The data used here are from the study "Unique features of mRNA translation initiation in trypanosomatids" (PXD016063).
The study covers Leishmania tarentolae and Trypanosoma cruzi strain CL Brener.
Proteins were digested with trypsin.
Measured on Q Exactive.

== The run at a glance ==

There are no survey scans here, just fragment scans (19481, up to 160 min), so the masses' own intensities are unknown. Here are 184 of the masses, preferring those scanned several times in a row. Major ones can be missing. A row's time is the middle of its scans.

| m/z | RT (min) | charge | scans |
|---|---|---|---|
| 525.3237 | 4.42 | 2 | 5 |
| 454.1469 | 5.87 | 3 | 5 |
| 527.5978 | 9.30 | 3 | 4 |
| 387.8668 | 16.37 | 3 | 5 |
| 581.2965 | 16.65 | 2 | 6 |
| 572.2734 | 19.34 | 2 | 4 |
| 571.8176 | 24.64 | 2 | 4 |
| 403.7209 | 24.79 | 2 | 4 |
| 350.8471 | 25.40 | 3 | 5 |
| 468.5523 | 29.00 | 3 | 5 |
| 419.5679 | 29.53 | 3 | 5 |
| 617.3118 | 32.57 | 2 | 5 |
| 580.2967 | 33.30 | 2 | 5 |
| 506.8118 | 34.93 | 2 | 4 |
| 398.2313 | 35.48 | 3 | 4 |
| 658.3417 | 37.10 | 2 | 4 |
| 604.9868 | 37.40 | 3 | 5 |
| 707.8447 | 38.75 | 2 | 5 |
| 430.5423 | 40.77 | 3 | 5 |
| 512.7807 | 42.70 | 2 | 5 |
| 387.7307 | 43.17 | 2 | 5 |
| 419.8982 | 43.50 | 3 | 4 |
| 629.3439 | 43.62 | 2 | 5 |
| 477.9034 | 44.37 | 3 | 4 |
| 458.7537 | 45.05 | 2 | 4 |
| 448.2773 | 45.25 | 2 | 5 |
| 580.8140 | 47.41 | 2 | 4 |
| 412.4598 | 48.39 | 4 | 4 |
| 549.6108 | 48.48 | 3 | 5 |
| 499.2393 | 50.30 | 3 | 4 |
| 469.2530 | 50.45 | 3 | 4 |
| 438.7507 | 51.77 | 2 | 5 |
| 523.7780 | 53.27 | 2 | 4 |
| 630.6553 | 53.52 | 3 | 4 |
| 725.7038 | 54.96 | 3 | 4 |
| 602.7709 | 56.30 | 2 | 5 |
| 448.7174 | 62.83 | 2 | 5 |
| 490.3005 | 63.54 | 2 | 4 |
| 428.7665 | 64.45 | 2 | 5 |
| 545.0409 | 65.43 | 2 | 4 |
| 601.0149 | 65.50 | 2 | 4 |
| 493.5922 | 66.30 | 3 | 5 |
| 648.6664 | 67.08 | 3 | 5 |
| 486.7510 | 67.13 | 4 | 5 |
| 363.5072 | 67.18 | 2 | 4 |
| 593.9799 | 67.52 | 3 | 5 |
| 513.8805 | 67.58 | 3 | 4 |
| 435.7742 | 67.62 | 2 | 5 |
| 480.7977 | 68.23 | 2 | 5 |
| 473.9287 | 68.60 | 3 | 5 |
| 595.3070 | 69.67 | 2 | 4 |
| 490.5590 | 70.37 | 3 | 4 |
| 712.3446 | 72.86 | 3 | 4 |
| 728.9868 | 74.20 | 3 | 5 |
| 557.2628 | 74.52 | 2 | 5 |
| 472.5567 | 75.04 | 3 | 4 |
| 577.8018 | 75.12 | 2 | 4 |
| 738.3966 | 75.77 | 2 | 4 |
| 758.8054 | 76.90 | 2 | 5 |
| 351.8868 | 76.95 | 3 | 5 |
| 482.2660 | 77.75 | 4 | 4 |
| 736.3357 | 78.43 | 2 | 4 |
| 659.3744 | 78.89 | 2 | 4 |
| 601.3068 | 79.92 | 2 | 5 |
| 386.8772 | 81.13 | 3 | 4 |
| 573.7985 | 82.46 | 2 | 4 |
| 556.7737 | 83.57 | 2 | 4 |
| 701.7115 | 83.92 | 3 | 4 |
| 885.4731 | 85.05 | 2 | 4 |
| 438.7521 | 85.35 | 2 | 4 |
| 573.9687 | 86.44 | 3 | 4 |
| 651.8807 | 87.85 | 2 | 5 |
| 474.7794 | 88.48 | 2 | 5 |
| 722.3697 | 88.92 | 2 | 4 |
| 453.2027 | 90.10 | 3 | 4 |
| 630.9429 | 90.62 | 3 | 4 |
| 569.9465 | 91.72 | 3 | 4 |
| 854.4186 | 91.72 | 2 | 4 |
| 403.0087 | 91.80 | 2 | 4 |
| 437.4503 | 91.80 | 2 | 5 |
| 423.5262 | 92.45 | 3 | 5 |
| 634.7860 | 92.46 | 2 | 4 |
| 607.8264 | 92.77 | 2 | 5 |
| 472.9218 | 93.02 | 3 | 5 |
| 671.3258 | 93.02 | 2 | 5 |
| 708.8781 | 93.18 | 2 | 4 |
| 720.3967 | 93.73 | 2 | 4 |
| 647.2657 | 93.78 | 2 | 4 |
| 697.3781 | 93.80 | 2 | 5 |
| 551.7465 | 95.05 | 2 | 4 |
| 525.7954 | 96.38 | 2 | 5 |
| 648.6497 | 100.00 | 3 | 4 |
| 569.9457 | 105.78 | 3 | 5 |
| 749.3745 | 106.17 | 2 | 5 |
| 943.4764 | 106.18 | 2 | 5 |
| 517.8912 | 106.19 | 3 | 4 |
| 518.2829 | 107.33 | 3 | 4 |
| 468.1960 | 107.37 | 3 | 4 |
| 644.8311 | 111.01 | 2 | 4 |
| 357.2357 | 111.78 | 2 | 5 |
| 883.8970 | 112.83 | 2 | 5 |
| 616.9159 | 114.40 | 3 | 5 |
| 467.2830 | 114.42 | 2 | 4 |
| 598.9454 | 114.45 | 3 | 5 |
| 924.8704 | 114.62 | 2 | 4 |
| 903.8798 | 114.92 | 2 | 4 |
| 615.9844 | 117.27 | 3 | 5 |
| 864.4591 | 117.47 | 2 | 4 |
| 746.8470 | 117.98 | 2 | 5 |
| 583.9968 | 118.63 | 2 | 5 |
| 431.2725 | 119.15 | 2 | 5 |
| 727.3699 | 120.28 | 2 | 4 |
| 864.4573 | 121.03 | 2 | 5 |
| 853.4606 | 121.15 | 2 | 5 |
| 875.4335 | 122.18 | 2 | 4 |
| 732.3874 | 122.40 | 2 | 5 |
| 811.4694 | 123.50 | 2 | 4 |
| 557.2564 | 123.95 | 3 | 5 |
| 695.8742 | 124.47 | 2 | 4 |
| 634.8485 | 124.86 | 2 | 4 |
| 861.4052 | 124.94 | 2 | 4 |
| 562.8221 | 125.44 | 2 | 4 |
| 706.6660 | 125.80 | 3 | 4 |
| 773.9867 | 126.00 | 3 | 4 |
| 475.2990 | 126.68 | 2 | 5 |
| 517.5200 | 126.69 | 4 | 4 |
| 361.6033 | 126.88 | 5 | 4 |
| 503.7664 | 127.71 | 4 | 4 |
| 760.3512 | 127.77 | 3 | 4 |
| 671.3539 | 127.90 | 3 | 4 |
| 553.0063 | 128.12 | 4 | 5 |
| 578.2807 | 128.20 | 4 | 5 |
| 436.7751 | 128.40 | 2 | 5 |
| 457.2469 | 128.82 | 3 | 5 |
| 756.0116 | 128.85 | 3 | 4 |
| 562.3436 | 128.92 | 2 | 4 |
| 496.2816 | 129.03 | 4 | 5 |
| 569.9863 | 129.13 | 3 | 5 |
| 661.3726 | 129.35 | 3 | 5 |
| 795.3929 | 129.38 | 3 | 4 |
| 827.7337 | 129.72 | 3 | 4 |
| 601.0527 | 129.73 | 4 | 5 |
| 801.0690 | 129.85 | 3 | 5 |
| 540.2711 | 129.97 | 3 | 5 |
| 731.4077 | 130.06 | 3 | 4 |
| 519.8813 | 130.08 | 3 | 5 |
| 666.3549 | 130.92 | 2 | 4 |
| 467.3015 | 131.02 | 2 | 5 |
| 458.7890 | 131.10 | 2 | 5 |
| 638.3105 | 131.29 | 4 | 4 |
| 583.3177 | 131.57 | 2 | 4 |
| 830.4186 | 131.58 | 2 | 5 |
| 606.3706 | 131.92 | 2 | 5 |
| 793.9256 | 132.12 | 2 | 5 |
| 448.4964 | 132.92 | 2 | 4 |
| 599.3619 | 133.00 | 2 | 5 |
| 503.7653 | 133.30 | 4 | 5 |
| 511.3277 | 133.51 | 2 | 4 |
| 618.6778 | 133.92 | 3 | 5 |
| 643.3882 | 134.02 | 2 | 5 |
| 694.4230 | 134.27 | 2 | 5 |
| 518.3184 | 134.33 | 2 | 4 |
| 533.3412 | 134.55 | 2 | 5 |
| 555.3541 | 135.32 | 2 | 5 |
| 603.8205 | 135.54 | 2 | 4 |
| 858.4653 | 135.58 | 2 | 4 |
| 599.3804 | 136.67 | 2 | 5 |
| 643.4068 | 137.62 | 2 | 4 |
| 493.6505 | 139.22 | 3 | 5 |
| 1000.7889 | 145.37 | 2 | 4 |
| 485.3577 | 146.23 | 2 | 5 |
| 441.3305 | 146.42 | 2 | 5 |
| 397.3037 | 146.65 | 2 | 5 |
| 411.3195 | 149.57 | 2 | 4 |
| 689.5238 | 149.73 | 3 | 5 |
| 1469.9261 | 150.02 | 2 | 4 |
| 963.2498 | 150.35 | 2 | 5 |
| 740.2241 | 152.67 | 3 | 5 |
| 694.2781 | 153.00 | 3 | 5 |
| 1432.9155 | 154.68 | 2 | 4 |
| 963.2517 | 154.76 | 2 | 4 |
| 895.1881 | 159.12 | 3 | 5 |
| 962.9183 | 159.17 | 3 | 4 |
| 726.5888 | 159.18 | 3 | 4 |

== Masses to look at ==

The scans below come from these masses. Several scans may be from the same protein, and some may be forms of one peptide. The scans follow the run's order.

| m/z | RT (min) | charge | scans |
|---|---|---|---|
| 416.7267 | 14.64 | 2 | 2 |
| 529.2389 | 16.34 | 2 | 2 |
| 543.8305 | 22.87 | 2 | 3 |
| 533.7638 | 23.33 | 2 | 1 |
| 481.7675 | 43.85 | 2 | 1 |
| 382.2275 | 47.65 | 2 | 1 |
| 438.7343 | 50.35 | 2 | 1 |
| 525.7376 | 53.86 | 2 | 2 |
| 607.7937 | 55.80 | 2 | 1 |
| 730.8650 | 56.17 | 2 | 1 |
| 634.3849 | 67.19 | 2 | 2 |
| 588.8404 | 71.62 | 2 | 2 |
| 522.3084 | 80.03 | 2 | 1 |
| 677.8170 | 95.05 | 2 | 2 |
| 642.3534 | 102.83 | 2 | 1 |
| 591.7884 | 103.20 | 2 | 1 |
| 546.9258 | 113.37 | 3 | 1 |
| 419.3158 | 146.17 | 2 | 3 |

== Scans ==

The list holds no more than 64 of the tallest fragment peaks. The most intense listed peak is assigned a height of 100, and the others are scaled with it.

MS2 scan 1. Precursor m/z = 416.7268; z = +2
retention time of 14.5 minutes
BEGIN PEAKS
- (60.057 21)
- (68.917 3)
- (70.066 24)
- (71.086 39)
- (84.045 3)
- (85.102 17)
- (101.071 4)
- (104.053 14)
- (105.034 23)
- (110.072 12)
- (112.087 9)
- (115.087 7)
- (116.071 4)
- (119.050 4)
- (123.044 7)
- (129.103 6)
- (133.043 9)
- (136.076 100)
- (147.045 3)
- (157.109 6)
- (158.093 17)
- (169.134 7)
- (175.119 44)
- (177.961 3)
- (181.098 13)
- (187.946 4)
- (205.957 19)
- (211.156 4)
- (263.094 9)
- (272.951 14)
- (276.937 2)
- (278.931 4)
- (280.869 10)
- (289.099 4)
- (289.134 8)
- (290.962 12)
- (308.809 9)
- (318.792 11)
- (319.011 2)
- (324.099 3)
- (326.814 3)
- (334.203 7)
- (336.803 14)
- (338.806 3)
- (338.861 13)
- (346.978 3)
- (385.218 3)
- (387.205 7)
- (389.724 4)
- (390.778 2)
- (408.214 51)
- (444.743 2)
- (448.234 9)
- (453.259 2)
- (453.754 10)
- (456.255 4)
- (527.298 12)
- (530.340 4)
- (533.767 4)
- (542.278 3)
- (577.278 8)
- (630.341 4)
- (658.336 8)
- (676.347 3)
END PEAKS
Peptide call: RVEAAMR (90%)
Protein: Uncharacterized protein (Tc00.1047053508719.30, Q4D3G1, Trypanosoma cruzi)
Ion assignments:
* 84.045 = immonium E-H2O
* 104.053 = immonium M
* 112.087 = immonium R-NH3
* 157.109 = y1-H2O
* 158.093 = y1-NH3
* 175.119 = y1
* 289.134 = y2-NH3
* 385.218 = b3
* 408.214 = precursor-NH3++
* 448.234 = y4
* 456.255 = b4
* 527.298 = b5
* 577.278 = y5
* 630.341 = a6
* 658.336 = b6
* 676.347 = y6

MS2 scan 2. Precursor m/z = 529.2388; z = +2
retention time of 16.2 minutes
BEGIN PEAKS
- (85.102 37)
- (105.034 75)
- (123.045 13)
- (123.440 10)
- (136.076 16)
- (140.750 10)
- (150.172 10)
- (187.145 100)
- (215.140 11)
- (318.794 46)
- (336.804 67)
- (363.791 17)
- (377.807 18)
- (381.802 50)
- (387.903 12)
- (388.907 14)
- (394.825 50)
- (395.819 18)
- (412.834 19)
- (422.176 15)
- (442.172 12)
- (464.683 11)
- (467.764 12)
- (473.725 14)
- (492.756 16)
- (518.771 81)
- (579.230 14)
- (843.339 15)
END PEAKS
Peptide call: TLYTHGHND (90%)
Protein: Uncharacterized protein (Tc00.1047053508831.90, Q4DX19, Trypanosoma cruzi)
Ion assignments:
* 136.076 = immonium Y
* 187.145 = a2
* 215.140 = b2
* 422.176 = y7++
* 442.172 = y4
* 579.230 = y5
* 843.339 = y7

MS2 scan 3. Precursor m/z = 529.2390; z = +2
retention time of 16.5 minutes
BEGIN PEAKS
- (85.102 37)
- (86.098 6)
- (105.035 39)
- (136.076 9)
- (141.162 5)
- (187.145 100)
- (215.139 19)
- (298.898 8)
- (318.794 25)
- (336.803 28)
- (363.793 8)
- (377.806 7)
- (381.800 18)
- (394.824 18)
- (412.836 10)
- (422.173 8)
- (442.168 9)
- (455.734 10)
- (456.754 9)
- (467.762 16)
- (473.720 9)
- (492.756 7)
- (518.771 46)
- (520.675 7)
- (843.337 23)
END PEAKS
The same precursor as scan 2 and at about the same time. Recurring here: that scan's b2, y4, y7 and y7++.
Peptide call: TLYTHGHND (90%)
Protein: Uncharacterized protein (Tc00.1047053508831.90, Q4DX19, Trypanosoma cruzi)
Ion assignments:
* 86.098 = immonium L/I
* 136.076 = immonium Y
* 187.145 = a2
* 215.139 = b2
* 422.173 = y7++
* 442.168 = y4
* 843.337 = y7

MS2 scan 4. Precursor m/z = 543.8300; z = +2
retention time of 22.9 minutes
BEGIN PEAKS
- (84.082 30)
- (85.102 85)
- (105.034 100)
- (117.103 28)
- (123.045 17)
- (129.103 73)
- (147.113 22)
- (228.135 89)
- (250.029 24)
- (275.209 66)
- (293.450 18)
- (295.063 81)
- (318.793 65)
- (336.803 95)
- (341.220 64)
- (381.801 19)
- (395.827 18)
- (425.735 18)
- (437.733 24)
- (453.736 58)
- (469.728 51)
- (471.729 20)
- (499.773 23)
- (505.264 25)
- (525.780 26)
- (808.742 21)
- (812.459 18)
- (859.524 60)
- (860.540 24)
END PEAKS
Peptide call: QVIESLAAKK (90%)
Protein: Phosphomannomutase-like protein (LtaPh_3437100, A0A640KS48, Leishmania tarentolae)
Ion assignments:
* 84.082 = immonium K-NH3
* 129.103 = y1-H2O
* 147.113 = y1
* 228.135 = b2
* 275.209 = y2
* 341.220 = b3
* 812.459 = b8
* 859.524 = y8

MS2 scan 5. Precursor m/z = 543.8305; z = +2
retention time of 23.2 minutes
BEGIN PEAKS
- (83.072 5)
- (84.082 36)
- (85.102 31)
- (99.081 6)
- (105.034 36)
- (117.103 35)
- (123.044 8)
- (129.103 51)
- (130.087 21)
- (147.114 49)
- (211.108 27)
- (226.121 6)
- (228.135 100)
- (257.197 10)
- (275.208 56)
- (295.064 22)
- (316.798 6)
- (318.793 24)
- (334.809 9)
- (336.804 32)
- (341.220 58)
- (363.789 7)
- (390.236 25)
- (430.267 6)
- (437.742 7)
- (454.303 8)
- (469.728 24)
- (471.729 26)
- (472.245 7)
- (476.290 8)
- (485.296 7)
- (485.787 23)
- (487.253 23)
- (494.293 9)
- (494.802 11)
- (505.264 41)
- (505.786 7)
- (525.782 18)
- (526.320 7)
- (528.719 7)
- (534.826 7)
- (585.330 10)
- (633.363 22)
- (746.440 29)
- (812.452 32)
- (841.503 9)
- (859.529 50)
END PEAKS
The same precursor as scan 4 and at about the same time. Shared peaks include scan 4's b2, b3, b8, y1, y2 and y8.
Peptide call: QVIESLAAKK (90%)
Protein: Phosphomannomutase-like protein (LtaPh_3437100, A0A640KS48, Leishmania tarentolae)
Ion assignments:
* 84.082 = immonium K-NH3
* 129.103 = y1-H2O
* 130.087 = y1-NH3
* 147.114 = y1
* 211.108 = b2-NH3
* 228.135 = b2
* 257.197 = y2-H2O
* 275.208 = y2
* 341.220 = b3
* 430.267 = y8++
* 534.826 = precursor-H2O++
* 746.440 = y7
* 812.452 = b8
* 859.529 = y8

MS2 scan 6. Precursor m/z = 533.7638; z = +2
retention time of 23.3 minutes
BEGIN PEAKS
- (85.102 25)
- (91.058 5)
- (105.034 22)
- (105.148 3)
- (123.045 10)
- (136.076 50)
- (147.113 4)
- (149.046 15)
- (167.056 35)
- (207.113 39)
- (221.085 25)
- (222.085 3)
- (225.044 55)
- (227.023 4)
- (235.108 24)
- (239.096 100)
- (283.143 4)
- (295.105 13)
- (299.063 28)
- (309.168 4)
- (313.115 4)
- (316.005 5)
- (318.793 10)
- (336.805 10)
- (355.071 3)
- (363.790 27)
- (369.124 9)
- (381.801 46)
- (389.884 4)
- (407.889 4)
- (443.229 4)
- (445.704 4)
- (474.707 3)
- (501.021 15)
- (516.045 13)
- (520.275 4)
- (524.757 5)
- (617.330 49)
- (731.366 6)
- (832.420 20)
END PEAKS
Peptide call: YATNPANTSK (99%)
Protein: Uncharacterized protein (Tc00.1047053508831.90, Q4DX19, Trypanosoma cruzi)
Ion assignments:
* 136.076 = immonium Y
* 147.113 = y1
* 207.113 = a2
* 235.108 = b2
* 283.143 = int. NPA
* 309.168 = y6++
* 443.229 = y9-H2O++
* 520.275 = y5
* 524.757 = precursor-H2O++
* 617.330 = y6
* 731.366 = y7
* 832.420 = y8

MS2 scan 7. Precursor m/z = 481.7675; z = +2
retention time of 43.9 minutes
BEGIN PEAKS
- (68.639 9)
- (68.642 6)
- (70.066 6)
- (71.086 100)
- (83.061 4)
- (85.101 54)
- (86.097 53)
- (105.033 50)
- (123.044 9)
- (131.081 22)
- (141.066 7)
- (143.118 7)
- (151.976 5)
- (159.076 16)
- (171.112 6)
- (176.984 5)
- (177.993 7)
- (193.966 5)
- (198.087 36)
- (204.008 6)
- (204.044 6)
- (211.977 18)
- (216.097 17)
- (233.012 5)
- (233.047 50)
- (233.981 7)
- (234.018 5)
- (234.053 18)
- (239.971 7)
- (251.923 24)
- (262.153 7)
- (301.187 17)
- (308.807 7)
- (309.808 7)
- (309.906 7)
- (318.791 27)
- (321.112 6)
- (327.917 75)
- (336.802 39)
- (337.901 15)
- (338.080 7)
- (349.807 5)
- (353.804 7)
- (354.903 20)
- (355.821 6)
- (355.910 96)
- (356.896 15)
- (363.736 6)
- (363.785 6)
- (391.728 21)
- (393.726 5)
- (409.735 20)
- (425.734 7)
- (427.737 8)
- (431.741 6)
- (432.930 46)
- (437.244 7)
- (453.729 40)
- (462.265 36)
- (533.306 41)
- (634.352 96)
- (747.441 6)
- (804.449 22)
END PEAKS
Peptide call: ASGLTATVSR (99%)
Protein: Uncharacterized protein (Tc00.1047053506739.40, Q4DRR8, Trypanosoma cruzi)
Ion assignments:
* 86.097 = immonium L/I
* 131.081 = a2
* 141.066 = b2-H2O
* 159.076 = b2
* 198.087 = b3-H2O
* 216.097 = b3
* 262.153 = y2
* 393.726 = y8-H2O++
* 437.244 = y9-H2O++
* 462.265 = y4
* 533.306 = y5
* 634.352 = y6
* 747.441 = y7
* 804.449 = y8

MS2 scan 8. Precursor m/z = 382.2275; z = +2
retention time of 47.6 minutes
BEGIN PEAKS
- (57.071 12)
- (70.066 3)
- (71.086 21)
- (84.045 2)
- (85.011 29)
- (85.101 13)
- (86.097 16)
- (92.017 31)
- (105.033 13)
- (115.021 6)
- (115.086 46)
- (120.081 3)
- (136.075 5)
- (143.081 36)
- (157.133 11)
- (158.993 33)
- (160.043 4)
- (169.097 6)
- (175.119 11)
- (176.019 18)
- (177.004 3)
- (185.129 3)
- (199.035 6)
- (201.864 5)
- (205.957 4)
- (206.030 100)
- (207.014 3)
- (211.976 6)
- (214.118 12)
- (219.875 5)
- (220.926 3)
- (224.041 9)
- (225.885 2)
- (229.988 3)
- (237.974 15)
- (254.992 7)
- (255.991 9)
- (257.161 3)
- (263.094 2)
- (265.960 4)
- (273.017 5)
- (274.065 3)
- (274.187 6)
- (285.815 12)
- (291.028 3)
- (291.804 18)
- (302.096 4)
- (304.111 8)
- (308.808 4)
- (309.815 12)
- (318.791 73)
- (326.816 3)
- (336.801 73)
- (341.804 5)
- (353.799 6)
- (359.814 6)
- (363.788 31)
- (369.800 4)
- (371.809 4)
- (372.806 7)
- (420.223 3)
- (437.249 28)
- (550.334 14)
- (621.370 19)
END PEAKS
Peptide call: AAALYVR (99%)
Protein: Uncharacterized protein (Tc00.1047053508719.30, Q4D3G1, Trypanosoma cruzi)
Ion assignments:
* 86.097 = immonium L/I
* 115.086 = a2
* 136.075 = immonium Y
* 143.081 = b2
* 175.119 = y1
* 214.118 = b3
* 257.161 = y2-NH3
* 274.187 = y2
* 420.223 = y3-NH3
* 437.249 = y3
* 550.334 = y4
* 621.370 = y5

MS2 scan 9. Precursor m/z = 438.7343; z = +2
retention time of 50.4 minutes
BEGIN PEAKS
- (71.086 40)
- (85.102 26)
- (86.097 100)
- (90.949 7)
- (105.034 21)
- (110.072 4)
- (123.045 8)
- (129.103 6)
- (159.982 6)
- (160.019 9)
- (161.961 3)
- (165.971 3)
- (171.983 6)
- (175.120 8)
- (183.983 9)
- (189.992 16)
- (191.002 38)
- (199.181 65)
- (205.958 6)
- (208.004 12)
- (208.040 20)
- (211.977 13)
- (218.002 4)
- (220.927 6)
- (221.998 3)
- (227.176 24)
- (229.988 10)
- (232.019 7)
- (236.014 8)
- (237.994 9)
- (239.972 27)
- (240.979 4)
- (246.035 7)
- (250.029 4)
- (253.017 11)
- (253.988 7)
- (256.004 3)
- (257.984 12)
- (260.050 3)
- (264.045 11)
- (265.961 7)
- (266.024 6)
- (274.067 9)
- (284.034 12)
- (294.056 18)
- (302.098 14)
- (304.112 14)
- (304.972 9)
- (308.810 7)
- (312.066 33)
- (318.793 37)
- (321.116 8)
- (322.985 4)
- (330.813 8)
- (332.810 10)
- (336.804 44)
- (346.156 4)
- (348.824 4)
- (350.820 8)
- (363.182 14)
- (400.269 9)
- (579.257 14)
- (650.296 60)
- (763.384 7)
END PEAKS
Peptide call: LLASEGMR (98%)
Protein: Uncharacterized protein (Tc00.1047053506739.40, Q4DRR8, Trypanosoma cruzi)
Ion assignments:
* 86.097 = immonium L/I
* 175.120 = y1
* 199.181 = a2
* 227.176 = b2
* 346.156 = y3-NH3
* 363.182 = y3
* 579.257 = y5
* 650.296 = y6
* 763.384 = y7

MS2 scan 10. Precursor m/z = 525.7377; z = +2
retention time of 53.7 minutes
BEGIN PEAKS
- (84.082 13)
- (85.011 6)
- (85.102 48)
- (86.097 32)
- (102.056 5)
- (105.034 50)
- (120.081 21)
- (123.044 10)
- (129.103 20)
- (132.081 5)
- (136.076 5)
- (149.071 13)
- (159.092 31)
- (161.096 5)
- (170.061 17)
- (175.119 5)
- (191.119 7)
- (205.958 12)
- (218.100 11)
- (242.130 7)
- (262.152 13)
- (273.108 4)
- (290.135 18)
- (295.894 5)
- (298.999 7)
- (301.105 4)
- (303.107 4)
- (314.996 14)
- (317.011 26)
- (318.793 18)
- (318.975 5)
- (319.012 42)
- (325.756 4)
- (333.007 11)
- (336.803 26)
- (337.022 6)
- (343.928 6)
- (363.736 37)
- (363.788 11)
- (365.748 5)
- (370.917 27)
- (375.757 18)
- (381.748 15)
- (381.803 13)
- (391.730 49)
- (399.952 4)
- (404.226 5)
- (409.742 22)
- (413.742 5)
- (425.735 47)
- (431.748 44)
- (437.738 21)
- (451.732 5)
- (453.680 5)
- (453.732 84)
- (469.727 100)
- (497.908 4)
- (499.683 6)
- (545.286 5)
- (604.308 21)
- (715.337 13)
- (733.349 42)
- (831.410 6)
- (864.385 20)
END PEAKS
Peptide call: WMEAETQR (90%)
Protein: tRNA/rRNA methyltransferase SpoU type domain-containing protein (Tc00.1047053510659.80, Q4DVQ6, Trypanosoma cruzi)
Ion assignments:
* 102.056 = immonium E
* 159.092 = immonium W
* 175.119 = y1
* 290.135 = a2
* 404.226 = y3
* 604.308 = y5
* 715.337 = y6-H2O
* 733.349 = y6
* 864.385 = y7

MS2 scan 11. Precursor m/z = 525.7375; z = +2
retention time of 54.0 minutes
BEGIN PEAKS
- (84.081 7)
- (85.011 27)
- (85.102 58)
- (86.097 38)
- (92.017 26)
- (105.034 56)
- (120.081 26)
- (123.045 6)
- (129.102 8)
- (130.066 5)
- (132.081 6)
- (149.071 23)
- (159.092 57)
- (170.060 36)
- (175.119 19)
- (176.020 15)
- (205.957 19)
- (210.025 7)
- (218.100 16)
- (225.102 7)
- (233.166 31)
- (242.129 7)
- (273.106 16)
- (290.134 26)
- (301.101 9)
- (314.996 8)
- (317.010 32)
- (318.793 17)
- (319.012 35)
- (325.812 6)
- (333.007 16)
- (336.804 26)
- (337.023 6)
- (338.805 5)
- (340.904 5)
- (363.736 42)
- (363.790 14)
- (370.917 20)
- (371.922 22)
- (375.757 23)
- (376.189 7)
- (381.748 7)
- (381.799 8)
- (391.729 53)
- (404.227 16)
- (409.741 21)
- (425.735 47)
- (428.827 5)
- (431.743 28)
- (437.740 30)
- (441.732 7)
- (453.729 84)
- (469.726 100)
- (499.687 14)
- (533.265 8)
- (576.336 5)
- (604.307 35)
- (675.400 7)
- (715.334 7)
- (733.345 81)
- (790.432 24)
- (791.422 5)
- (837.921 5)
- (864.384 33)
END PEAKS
Same precursor as scan 10 and at about the same time. Recurring here: that scan's y1, y3, y5, y6 and y7.
Peptide call: WMEAETQR (99%)
Protein: tRNA/rRNA methyltransferase SpoU type domain-containing protein (Tc00.1047053510659.80, Q4DVQ6, Trypanosoma cruzi)
Ion assignments:
* 159.092 = immonium W
* 175.119 = y1
* 290.134 = a2
* 404.227 = y3
* 533.265 = y4
* 604.307 = y5
* 715.334 = y6-H2O
* 733.345 = y6
* 864.384 = y7

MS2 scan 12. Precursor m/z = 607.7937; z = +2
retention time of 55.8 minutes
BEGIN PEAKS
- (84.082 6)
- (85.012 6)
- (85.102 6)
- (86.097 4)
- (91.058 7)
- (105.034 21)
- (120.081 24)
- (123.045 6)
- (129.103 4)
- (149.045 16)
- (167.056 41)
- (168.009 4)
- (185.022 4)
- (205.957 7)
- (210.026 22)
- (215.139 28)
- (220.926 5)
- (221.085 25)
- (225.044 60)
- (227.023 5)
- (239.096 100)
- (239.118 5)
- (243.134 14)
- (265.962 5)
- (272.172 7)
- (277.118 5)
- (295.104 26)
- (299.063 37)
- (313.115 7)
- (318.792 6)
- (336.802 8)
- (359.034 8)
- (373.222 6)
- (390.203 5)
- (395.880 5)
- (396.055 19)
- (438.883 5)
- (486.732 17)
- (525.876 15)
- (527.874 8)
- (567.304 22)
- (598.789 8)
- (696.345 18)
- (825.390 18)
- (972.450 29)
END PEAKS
Peptide call: ELFEEGHTPR (99%)
Protein: tRNA/rRNA methyltransferase SpoU type domain-containing protein (Tc00.1047053510659.80, Q4DVQ6, Trypanosoma cruzi)
Ion assignments:
* 86.097 = immonium L/I
* 120.081 = immonium F
* 215.139 = a2
* 243.134 = b2
* 272.172 = y2
* 373.222 = y3
* 390.203 = b3
* 486.732 = y8++
* 567.304 = y5
* 598.789 = precursor-H2O++
* 696.345 = y6
* 825.390 = y7
* 972.450 = y8

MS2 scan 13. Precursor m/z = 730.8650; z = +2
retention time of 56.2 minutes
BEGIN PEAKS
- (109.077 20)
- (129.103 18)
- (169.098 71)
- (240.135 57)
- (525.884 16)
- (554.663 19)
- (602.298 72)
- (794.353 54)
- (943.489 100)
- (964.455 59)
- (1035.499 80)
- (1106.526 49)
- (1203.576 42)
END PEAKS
Peptide call: VSAPAAGIDADSTASK (90%)
Protein: Uncharacterized protein (Tc00.1047053506739.40, Q4DRR8, Trypanosoma cruzi)
Ion assignments:
* 129.103 = y1-H2O
* 169.098 = b2-H2O
* 240.135 = b3-H2O
* 602.298 = y13++
* 794.353 = y8
* 964.455 = y10
* 1035.499 = y11
* 1106.526 = y12
* 1203.576 = y13

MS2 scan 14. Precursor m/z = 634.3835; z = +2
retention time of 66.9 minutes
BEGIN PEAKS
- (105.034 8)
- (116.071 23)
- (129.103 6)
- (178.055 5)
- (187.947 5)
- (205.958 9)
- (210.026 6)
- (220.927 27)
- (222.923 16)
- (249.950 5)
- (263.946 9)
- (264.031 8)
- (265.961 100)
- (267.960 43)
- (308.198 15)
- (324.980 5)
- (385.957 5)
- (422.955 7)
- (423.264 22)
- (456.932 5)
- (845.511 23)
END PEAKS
Peptide call: KKTVTSTVPPLP (60%)
Protein: Uncharacterized protein (Tc00.1047053508719.30, Q4D3G1, Trypanosoma cruzi), if the peptide is right
Ion assignments:
* 116.071 = y1
* 308.198 = y3-H2O
* 423.264 = y4
* 845.511 = b8

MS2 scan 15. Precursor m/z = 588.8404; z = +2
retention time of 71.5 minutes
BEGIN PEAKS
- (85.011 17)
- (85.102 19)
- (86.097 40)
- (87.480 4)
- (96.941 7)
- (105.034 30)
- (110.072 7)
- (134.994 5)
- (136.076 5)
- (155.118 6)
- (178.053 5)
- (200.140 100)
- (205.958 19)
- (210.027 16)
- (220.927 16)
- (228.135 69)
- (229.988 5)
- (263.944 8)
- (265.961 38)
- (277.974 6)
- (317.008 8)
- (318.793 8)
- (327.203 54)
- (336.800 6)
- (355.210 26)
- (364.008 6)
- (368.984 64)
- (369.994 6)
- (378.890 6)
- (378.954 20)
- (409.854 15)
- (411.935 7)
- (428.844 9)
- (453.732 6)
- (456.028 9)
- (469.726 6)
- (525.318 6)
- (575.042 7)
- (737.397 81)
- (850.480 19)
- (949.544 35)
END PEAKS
Peptide call: NIVIPDAVHAK (99%)
Protein: tRNA/rRNA methyltransferase SpoU type domain-containing protein (Tc00.1047053510659.80, Q4DVQ6, Trypanosoma cruzi)
Ion assignments:
* 86.097 = immonium L/I
* 110.072 = immonium H
* 200.140 = a2
* 228.135 = b2
* 327.203 = b3
* 355.210 = y3
* 525.318 = y5
* 737.397 = y7
* 850.480 = y8
* 949.544 = y9

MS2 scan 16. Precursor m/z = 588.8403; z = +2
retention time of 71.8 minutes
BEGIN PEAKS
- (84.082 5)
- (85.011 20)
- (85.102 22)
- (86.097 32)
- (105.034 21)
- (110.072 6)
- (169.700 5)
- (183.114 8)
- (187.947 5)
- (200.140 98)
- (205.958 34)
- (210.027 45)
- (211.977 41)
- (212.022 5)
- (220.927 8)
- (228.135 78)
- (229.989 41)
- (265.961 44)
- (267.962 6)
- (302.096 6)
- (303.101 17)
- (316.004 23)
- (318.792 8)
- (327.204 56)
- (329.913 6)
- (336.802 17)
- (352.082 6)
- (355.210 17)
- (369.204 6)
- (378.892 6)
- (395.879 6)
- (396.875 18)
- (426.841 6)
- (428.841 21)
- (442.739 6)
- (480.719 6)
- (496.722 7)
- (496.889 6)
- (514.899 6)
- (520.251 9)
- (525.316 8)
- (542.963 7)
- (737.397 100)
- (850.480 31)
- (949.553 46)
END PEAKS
Same precursor as scan 15 and at about the same time. Shared peaks include scan 15's b2, b3, y3, y5, y7, y8 and y9.
Peptide call: NIVIPDAVHAK (99%)
Protein: tRNA/rRNA methyltransferase SpoU type domain-containing protein (Tc00.1047053510659.80, Q4DVQ6, Trypanosoma cruzi)
Ion assignments:
* 84.082 = immonium K-NH3
* 86.097 = immonium L/I
* 110.072 = immonium H
* 200.140 = a2
* 228.135 = b2
* 327.204 = b3
* 355.210 = y3
* 369.204 = y7++
* 520.251 = int. PDAVH
* 525.316 = y5
* 737.397 = y7
* 850.480 = y8
* 949.553 = y9

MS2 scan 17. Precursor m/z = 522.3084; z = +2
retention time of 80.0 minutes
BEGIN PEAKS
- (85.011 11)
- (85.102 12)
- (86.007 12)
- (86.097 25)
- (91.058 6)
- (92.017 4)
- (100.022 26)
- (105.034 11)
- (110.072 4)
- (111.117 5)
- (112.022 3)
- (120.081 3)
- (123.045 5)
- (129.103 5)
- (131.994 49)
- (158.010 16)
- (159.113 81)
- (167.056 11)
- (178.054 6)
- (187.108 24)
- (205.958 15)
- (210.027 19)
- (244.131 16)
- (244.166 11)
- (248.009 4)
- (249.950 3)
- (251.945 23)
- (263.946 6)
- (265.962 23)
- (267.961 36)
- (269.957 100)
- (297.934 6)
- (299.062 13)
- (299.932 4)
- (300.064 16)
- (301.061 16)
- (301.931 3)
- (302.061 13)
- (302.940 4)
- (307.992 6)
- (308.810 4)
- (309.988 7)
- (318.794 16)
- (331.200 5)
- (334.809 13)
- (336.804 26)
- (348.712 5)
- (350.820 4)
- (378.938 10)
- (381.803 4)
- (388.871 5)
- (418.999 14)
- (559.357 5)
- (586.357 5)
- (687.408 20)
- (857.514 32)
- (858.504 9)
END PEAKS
Peptide call: SVGLTAALSPK (99%)
Protein: Uncharacterized protein (Tc00.1047053508719.30, Q4D3G1, Trypanosoma cruzi)
Ion assignments:
* 86.097 = immonium L/I
* 129.103 = y1-H2O
* 159.113 = a2
* 187.108 = b2
* 244.131 = b3
* 244.166 = y2
* 331.200 = y3
* 586.357 = y6
* 687.408 = y7
* 857.514 = y9

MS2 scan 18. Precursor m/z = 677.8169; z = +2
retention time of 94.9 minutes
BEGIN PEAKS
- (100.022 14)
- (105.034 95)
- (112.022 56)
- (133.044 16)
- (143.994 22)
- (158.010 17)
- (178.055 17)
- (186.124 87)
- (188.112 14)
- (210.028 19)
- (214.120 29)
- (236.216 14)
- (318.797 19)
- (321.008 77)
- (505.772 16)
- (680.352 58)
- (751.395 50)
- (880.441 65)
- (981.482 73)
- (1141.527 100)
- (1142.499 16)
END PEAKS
Peptide call: NVC[Carbamidomethyl]TEAGMFAVR (90%)
Protein: a variant or close relative of Proteasome regulatory ATPase subunit 1, putative (Tc00.1047053506857.90, Q4D9J1, Trypanosoma cruzi)
Ion assignments:
* 133.044 = immonium C(cam)
* 186.124 = a2
* 214.120 = b2
* 680.352 = y6
* 751.395 = y7
* 880.441 = y8
* 981.482 = y9
* 1141.527 = y10

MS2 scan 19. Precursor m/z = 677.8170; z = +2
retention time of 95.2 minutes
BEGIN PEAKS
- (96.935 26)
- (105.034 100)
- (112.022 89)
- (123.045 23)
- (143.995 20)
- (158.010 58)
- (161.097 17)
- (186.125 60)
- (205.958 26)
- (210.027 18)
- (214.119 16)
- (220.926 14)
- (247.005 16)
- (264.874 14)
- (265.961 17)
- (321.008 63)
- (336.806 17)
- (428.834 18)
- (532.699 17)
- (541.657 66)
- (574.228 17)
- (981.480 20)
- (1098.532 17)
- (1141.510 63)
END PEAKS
Same precursor as scan 18 and at about the same time. Recurring here: that scan's b2, y9 and y10.
Peptide call: NVC[Carbamidomethyl]TEAGMFAVR (60%)
Protein: a variant or close relative of Proteasome regulatory ATPase subunit 1, putative (Tc00.1047053506857.90, Q4D9J1, Trypanosoma cruzi), if the peptide is right
Ion assignments:
* 186.125 = a2
* 214.119 = b2
* 981.480 = y9
* 1141.510 = y10

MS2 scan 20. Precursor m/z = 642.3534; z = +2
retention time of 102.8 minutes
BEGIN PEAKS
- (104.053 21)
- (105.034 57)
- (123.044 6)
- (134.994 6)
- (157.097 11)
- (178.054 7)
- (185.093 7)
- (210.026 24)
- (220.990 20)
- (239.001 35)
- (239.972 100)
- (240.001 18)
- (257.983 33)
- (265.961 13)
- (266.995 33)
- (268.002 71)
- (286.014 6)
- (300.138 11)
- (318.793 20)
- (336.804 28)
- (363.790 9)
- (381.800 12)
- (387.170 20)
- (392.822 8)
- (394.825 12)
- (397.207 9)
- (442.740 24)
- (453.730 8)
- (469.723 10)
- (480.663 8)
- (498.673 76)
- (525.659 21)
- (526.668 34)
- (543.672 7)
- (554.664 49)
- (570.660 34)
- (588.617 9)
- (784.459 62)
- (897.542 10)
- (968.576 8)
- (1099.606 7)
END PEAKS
Peptide call: SPMALPAEVLQK (90%)
Protein: tRNA/rRNA methyltransferase SpoU type domain-containing protein (Tc00.1047053510659.80, Q4DVQ6, Trypanosoma cruzi)
Ion assignments:
* 104.053 = immonium M
* 157.097 = a2
* 185.093 = b2
* 387.170 = b4
* 784.459 = y7
* 897.542 = y8
* 968.576 = y9
* 1099.606 = y10

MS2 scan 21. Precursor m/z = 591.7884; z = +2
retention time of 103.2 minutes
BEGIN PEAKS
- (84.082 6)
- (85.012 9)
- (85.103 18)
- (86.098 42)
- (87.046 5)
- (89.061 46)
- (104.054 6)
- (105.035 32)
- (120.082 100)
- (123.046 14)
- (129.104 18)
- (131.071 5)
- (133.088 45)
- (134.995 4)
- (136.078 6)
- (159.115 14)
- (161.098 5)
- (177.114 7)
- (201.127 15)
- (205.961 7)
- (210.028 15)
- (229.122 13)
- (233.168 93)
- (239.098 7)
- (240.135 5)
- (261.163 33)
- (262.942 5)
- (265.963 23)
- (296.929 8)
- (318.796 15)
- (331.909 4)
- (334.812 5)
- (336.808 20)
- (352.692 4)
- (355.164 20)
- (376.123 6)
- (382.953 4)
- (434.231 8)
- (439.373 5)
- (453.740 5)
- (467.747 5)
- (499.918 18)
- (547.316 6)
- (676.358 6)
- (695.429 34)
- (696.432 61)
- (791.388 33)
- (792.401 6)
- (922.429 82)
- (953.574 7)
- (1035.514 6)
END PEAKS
Peptide call: FLMDELSAEK (99%)
Protein: Small ribosomal subunit protein mS29 (Tc00.1047053509429.120, Q4E0L8, Trypanosoma cruzi)
Ion assignments:
* 84.082 = immonium K-NH3
* 86.098 = immonium L/I
* 104.054 = immonium M
* 120.082 = immonium F
* 129.104 = y1-H2O
* 201.127 = int. LS
* 233.168 = a2
* 261.163 = b2
* 376.123 = int. MDE
* 434.231 = y4
* 547.316 = y5
* 676.358 = y6
* 791.388 = y7
* 922.429 = y8
* 1035.514 = y9

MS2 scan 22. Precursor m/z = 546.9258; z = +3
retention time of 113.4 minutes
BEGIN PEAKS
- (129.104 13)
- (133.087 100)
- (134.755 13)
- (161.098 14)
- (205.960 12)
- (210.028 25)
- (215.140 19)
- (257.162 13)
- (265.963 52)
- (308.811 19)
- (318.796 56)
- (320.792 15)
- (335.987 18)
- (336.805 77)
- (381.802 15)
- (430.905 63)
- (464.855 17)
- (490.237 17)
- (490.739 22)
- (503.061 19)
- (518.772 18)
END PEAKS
Peptide call: no peptide assigned

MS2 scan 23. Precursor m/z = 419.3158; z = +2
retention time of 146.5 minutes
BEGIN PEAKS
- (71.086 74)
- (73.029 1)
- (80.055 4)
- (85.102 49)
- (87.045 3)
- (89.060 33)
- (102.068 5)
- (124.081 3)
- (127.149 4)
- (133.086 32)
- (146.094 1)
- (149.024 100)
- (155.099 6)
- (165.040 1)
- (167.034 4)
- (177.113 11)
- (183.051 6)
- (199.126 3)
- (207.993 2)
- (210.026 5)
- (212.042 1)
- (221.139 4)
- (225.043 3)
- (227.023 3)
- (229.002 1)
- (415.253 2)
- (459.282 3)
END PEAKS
Peptide call: unidentified

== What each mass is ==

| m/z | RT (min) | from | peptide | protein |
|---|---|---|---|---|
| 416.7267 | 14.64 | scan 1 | RVEAAMR | Uncharacterized protein (Q4D3G1) |
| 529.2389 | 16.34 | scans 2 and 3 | TLYTHGHND | Uncharacterized protein (Q4DX19) |
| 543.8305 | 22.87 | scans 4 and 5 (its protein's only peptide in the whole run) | QVIESLAAKK | Phosphomannomutase-like protein (A0A640KS48) (rests on one peptide) |
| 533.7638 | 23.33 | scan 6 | YATNPANTSK | Uncharacterized protein (Q4DX19) |
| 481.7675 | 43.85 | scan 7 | ASGLTATVSR | Uncharacterized protein (Q4DRR8) |
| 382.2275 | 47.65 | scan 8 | AAALYVR | Uncharacterized protein (Q4D3G1) |
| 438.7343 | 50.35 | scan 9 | LLASEGMR | Uncharacterized protein (Q4DRR8) |
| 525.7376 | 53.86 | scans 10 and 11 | WMEAETQR | tRNA/rRNA methyltransferase SpoU type domain-containing protein (Q4DVQ6) |
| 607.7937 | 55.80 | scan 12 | ELFEEGHTPR | tRNA/rRNA methyltransferase SpoU type domain-containing protein (Q4DVQ6) |
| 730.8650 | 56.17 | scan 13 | VSAPAAGIDADSTASK | Uncharacterized protein (Q4DRR8) |
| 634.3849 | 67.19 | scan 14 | KKTVTSTVPPLP (uncertain) | Uncharacterized protein (Q4D3G1), if the peptide is right |
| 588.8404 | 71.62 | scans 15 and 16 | NIVIPDAVHAK | tRNA/rRNA methyltransferase SpoU type domain-containing protein (Q4DVQ6) |
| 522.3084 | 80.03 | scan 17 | SVGLTAALSPK | Uncharacterized protein (Q4D3G1) |
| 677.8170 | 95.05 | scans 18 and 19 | NVC[Carbamidomethyl]TEAGMFAVR | a variant or close relative of Proteasome regulatory ATPase subunit 1, putative (Q4D9J1) |
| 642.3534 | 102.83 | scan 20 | SPMALPAEVLQK | tRNA/rRNA methyltransferase SpoU type domain-containing protein (Q4DVQ6) |
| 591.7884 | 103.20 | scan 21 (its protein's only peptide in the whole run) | FLMDELSAEK | Small ribosomal subunit protein mS29 (Q4E0L8) (rests on one peptide) |
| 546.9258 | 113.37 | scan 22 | not assigned | - |
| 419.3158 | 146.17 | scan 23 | not assigned | - |

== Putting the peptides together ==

- Scans 1, 8 and 17: 3 peptides of Uncharacterized protein (Tc00.1047053508719.30, Q4D3G1, Trypanosoma cruzi). These scans cover residues 24-34, 95-101 and 137-143 of its 192 residues. Scan 14 may belong here too.
- Scans 2, 3 and 6: 2 peptides of Uncharacterized protein (Tc00.1047053508831.90, Q4DX19, Trypanosoma cruzi). These scans cover residues 191-200 and 210-218 of its 218 residues.
- Scans 7, 9 and 13: 3 peptides of Uncharacterized protein (Tc00.1047053506739.40, Q4DRR8, Trypanosoma cruzi). These scans cover residues 104-111 and 214-239 of its 308 residues.
- Scans 10, 11, 12, 15, 16 and 20: 4 peptides of tRNA/rRNA methyltransferase SpoU type domain-containing protein (Tc00.1047053510659.80, Q4DVQ6, Trypanosoma cruzi). These scans cover residues 64-74, 77-88, 146-155 and 484-491 of its 559 residues.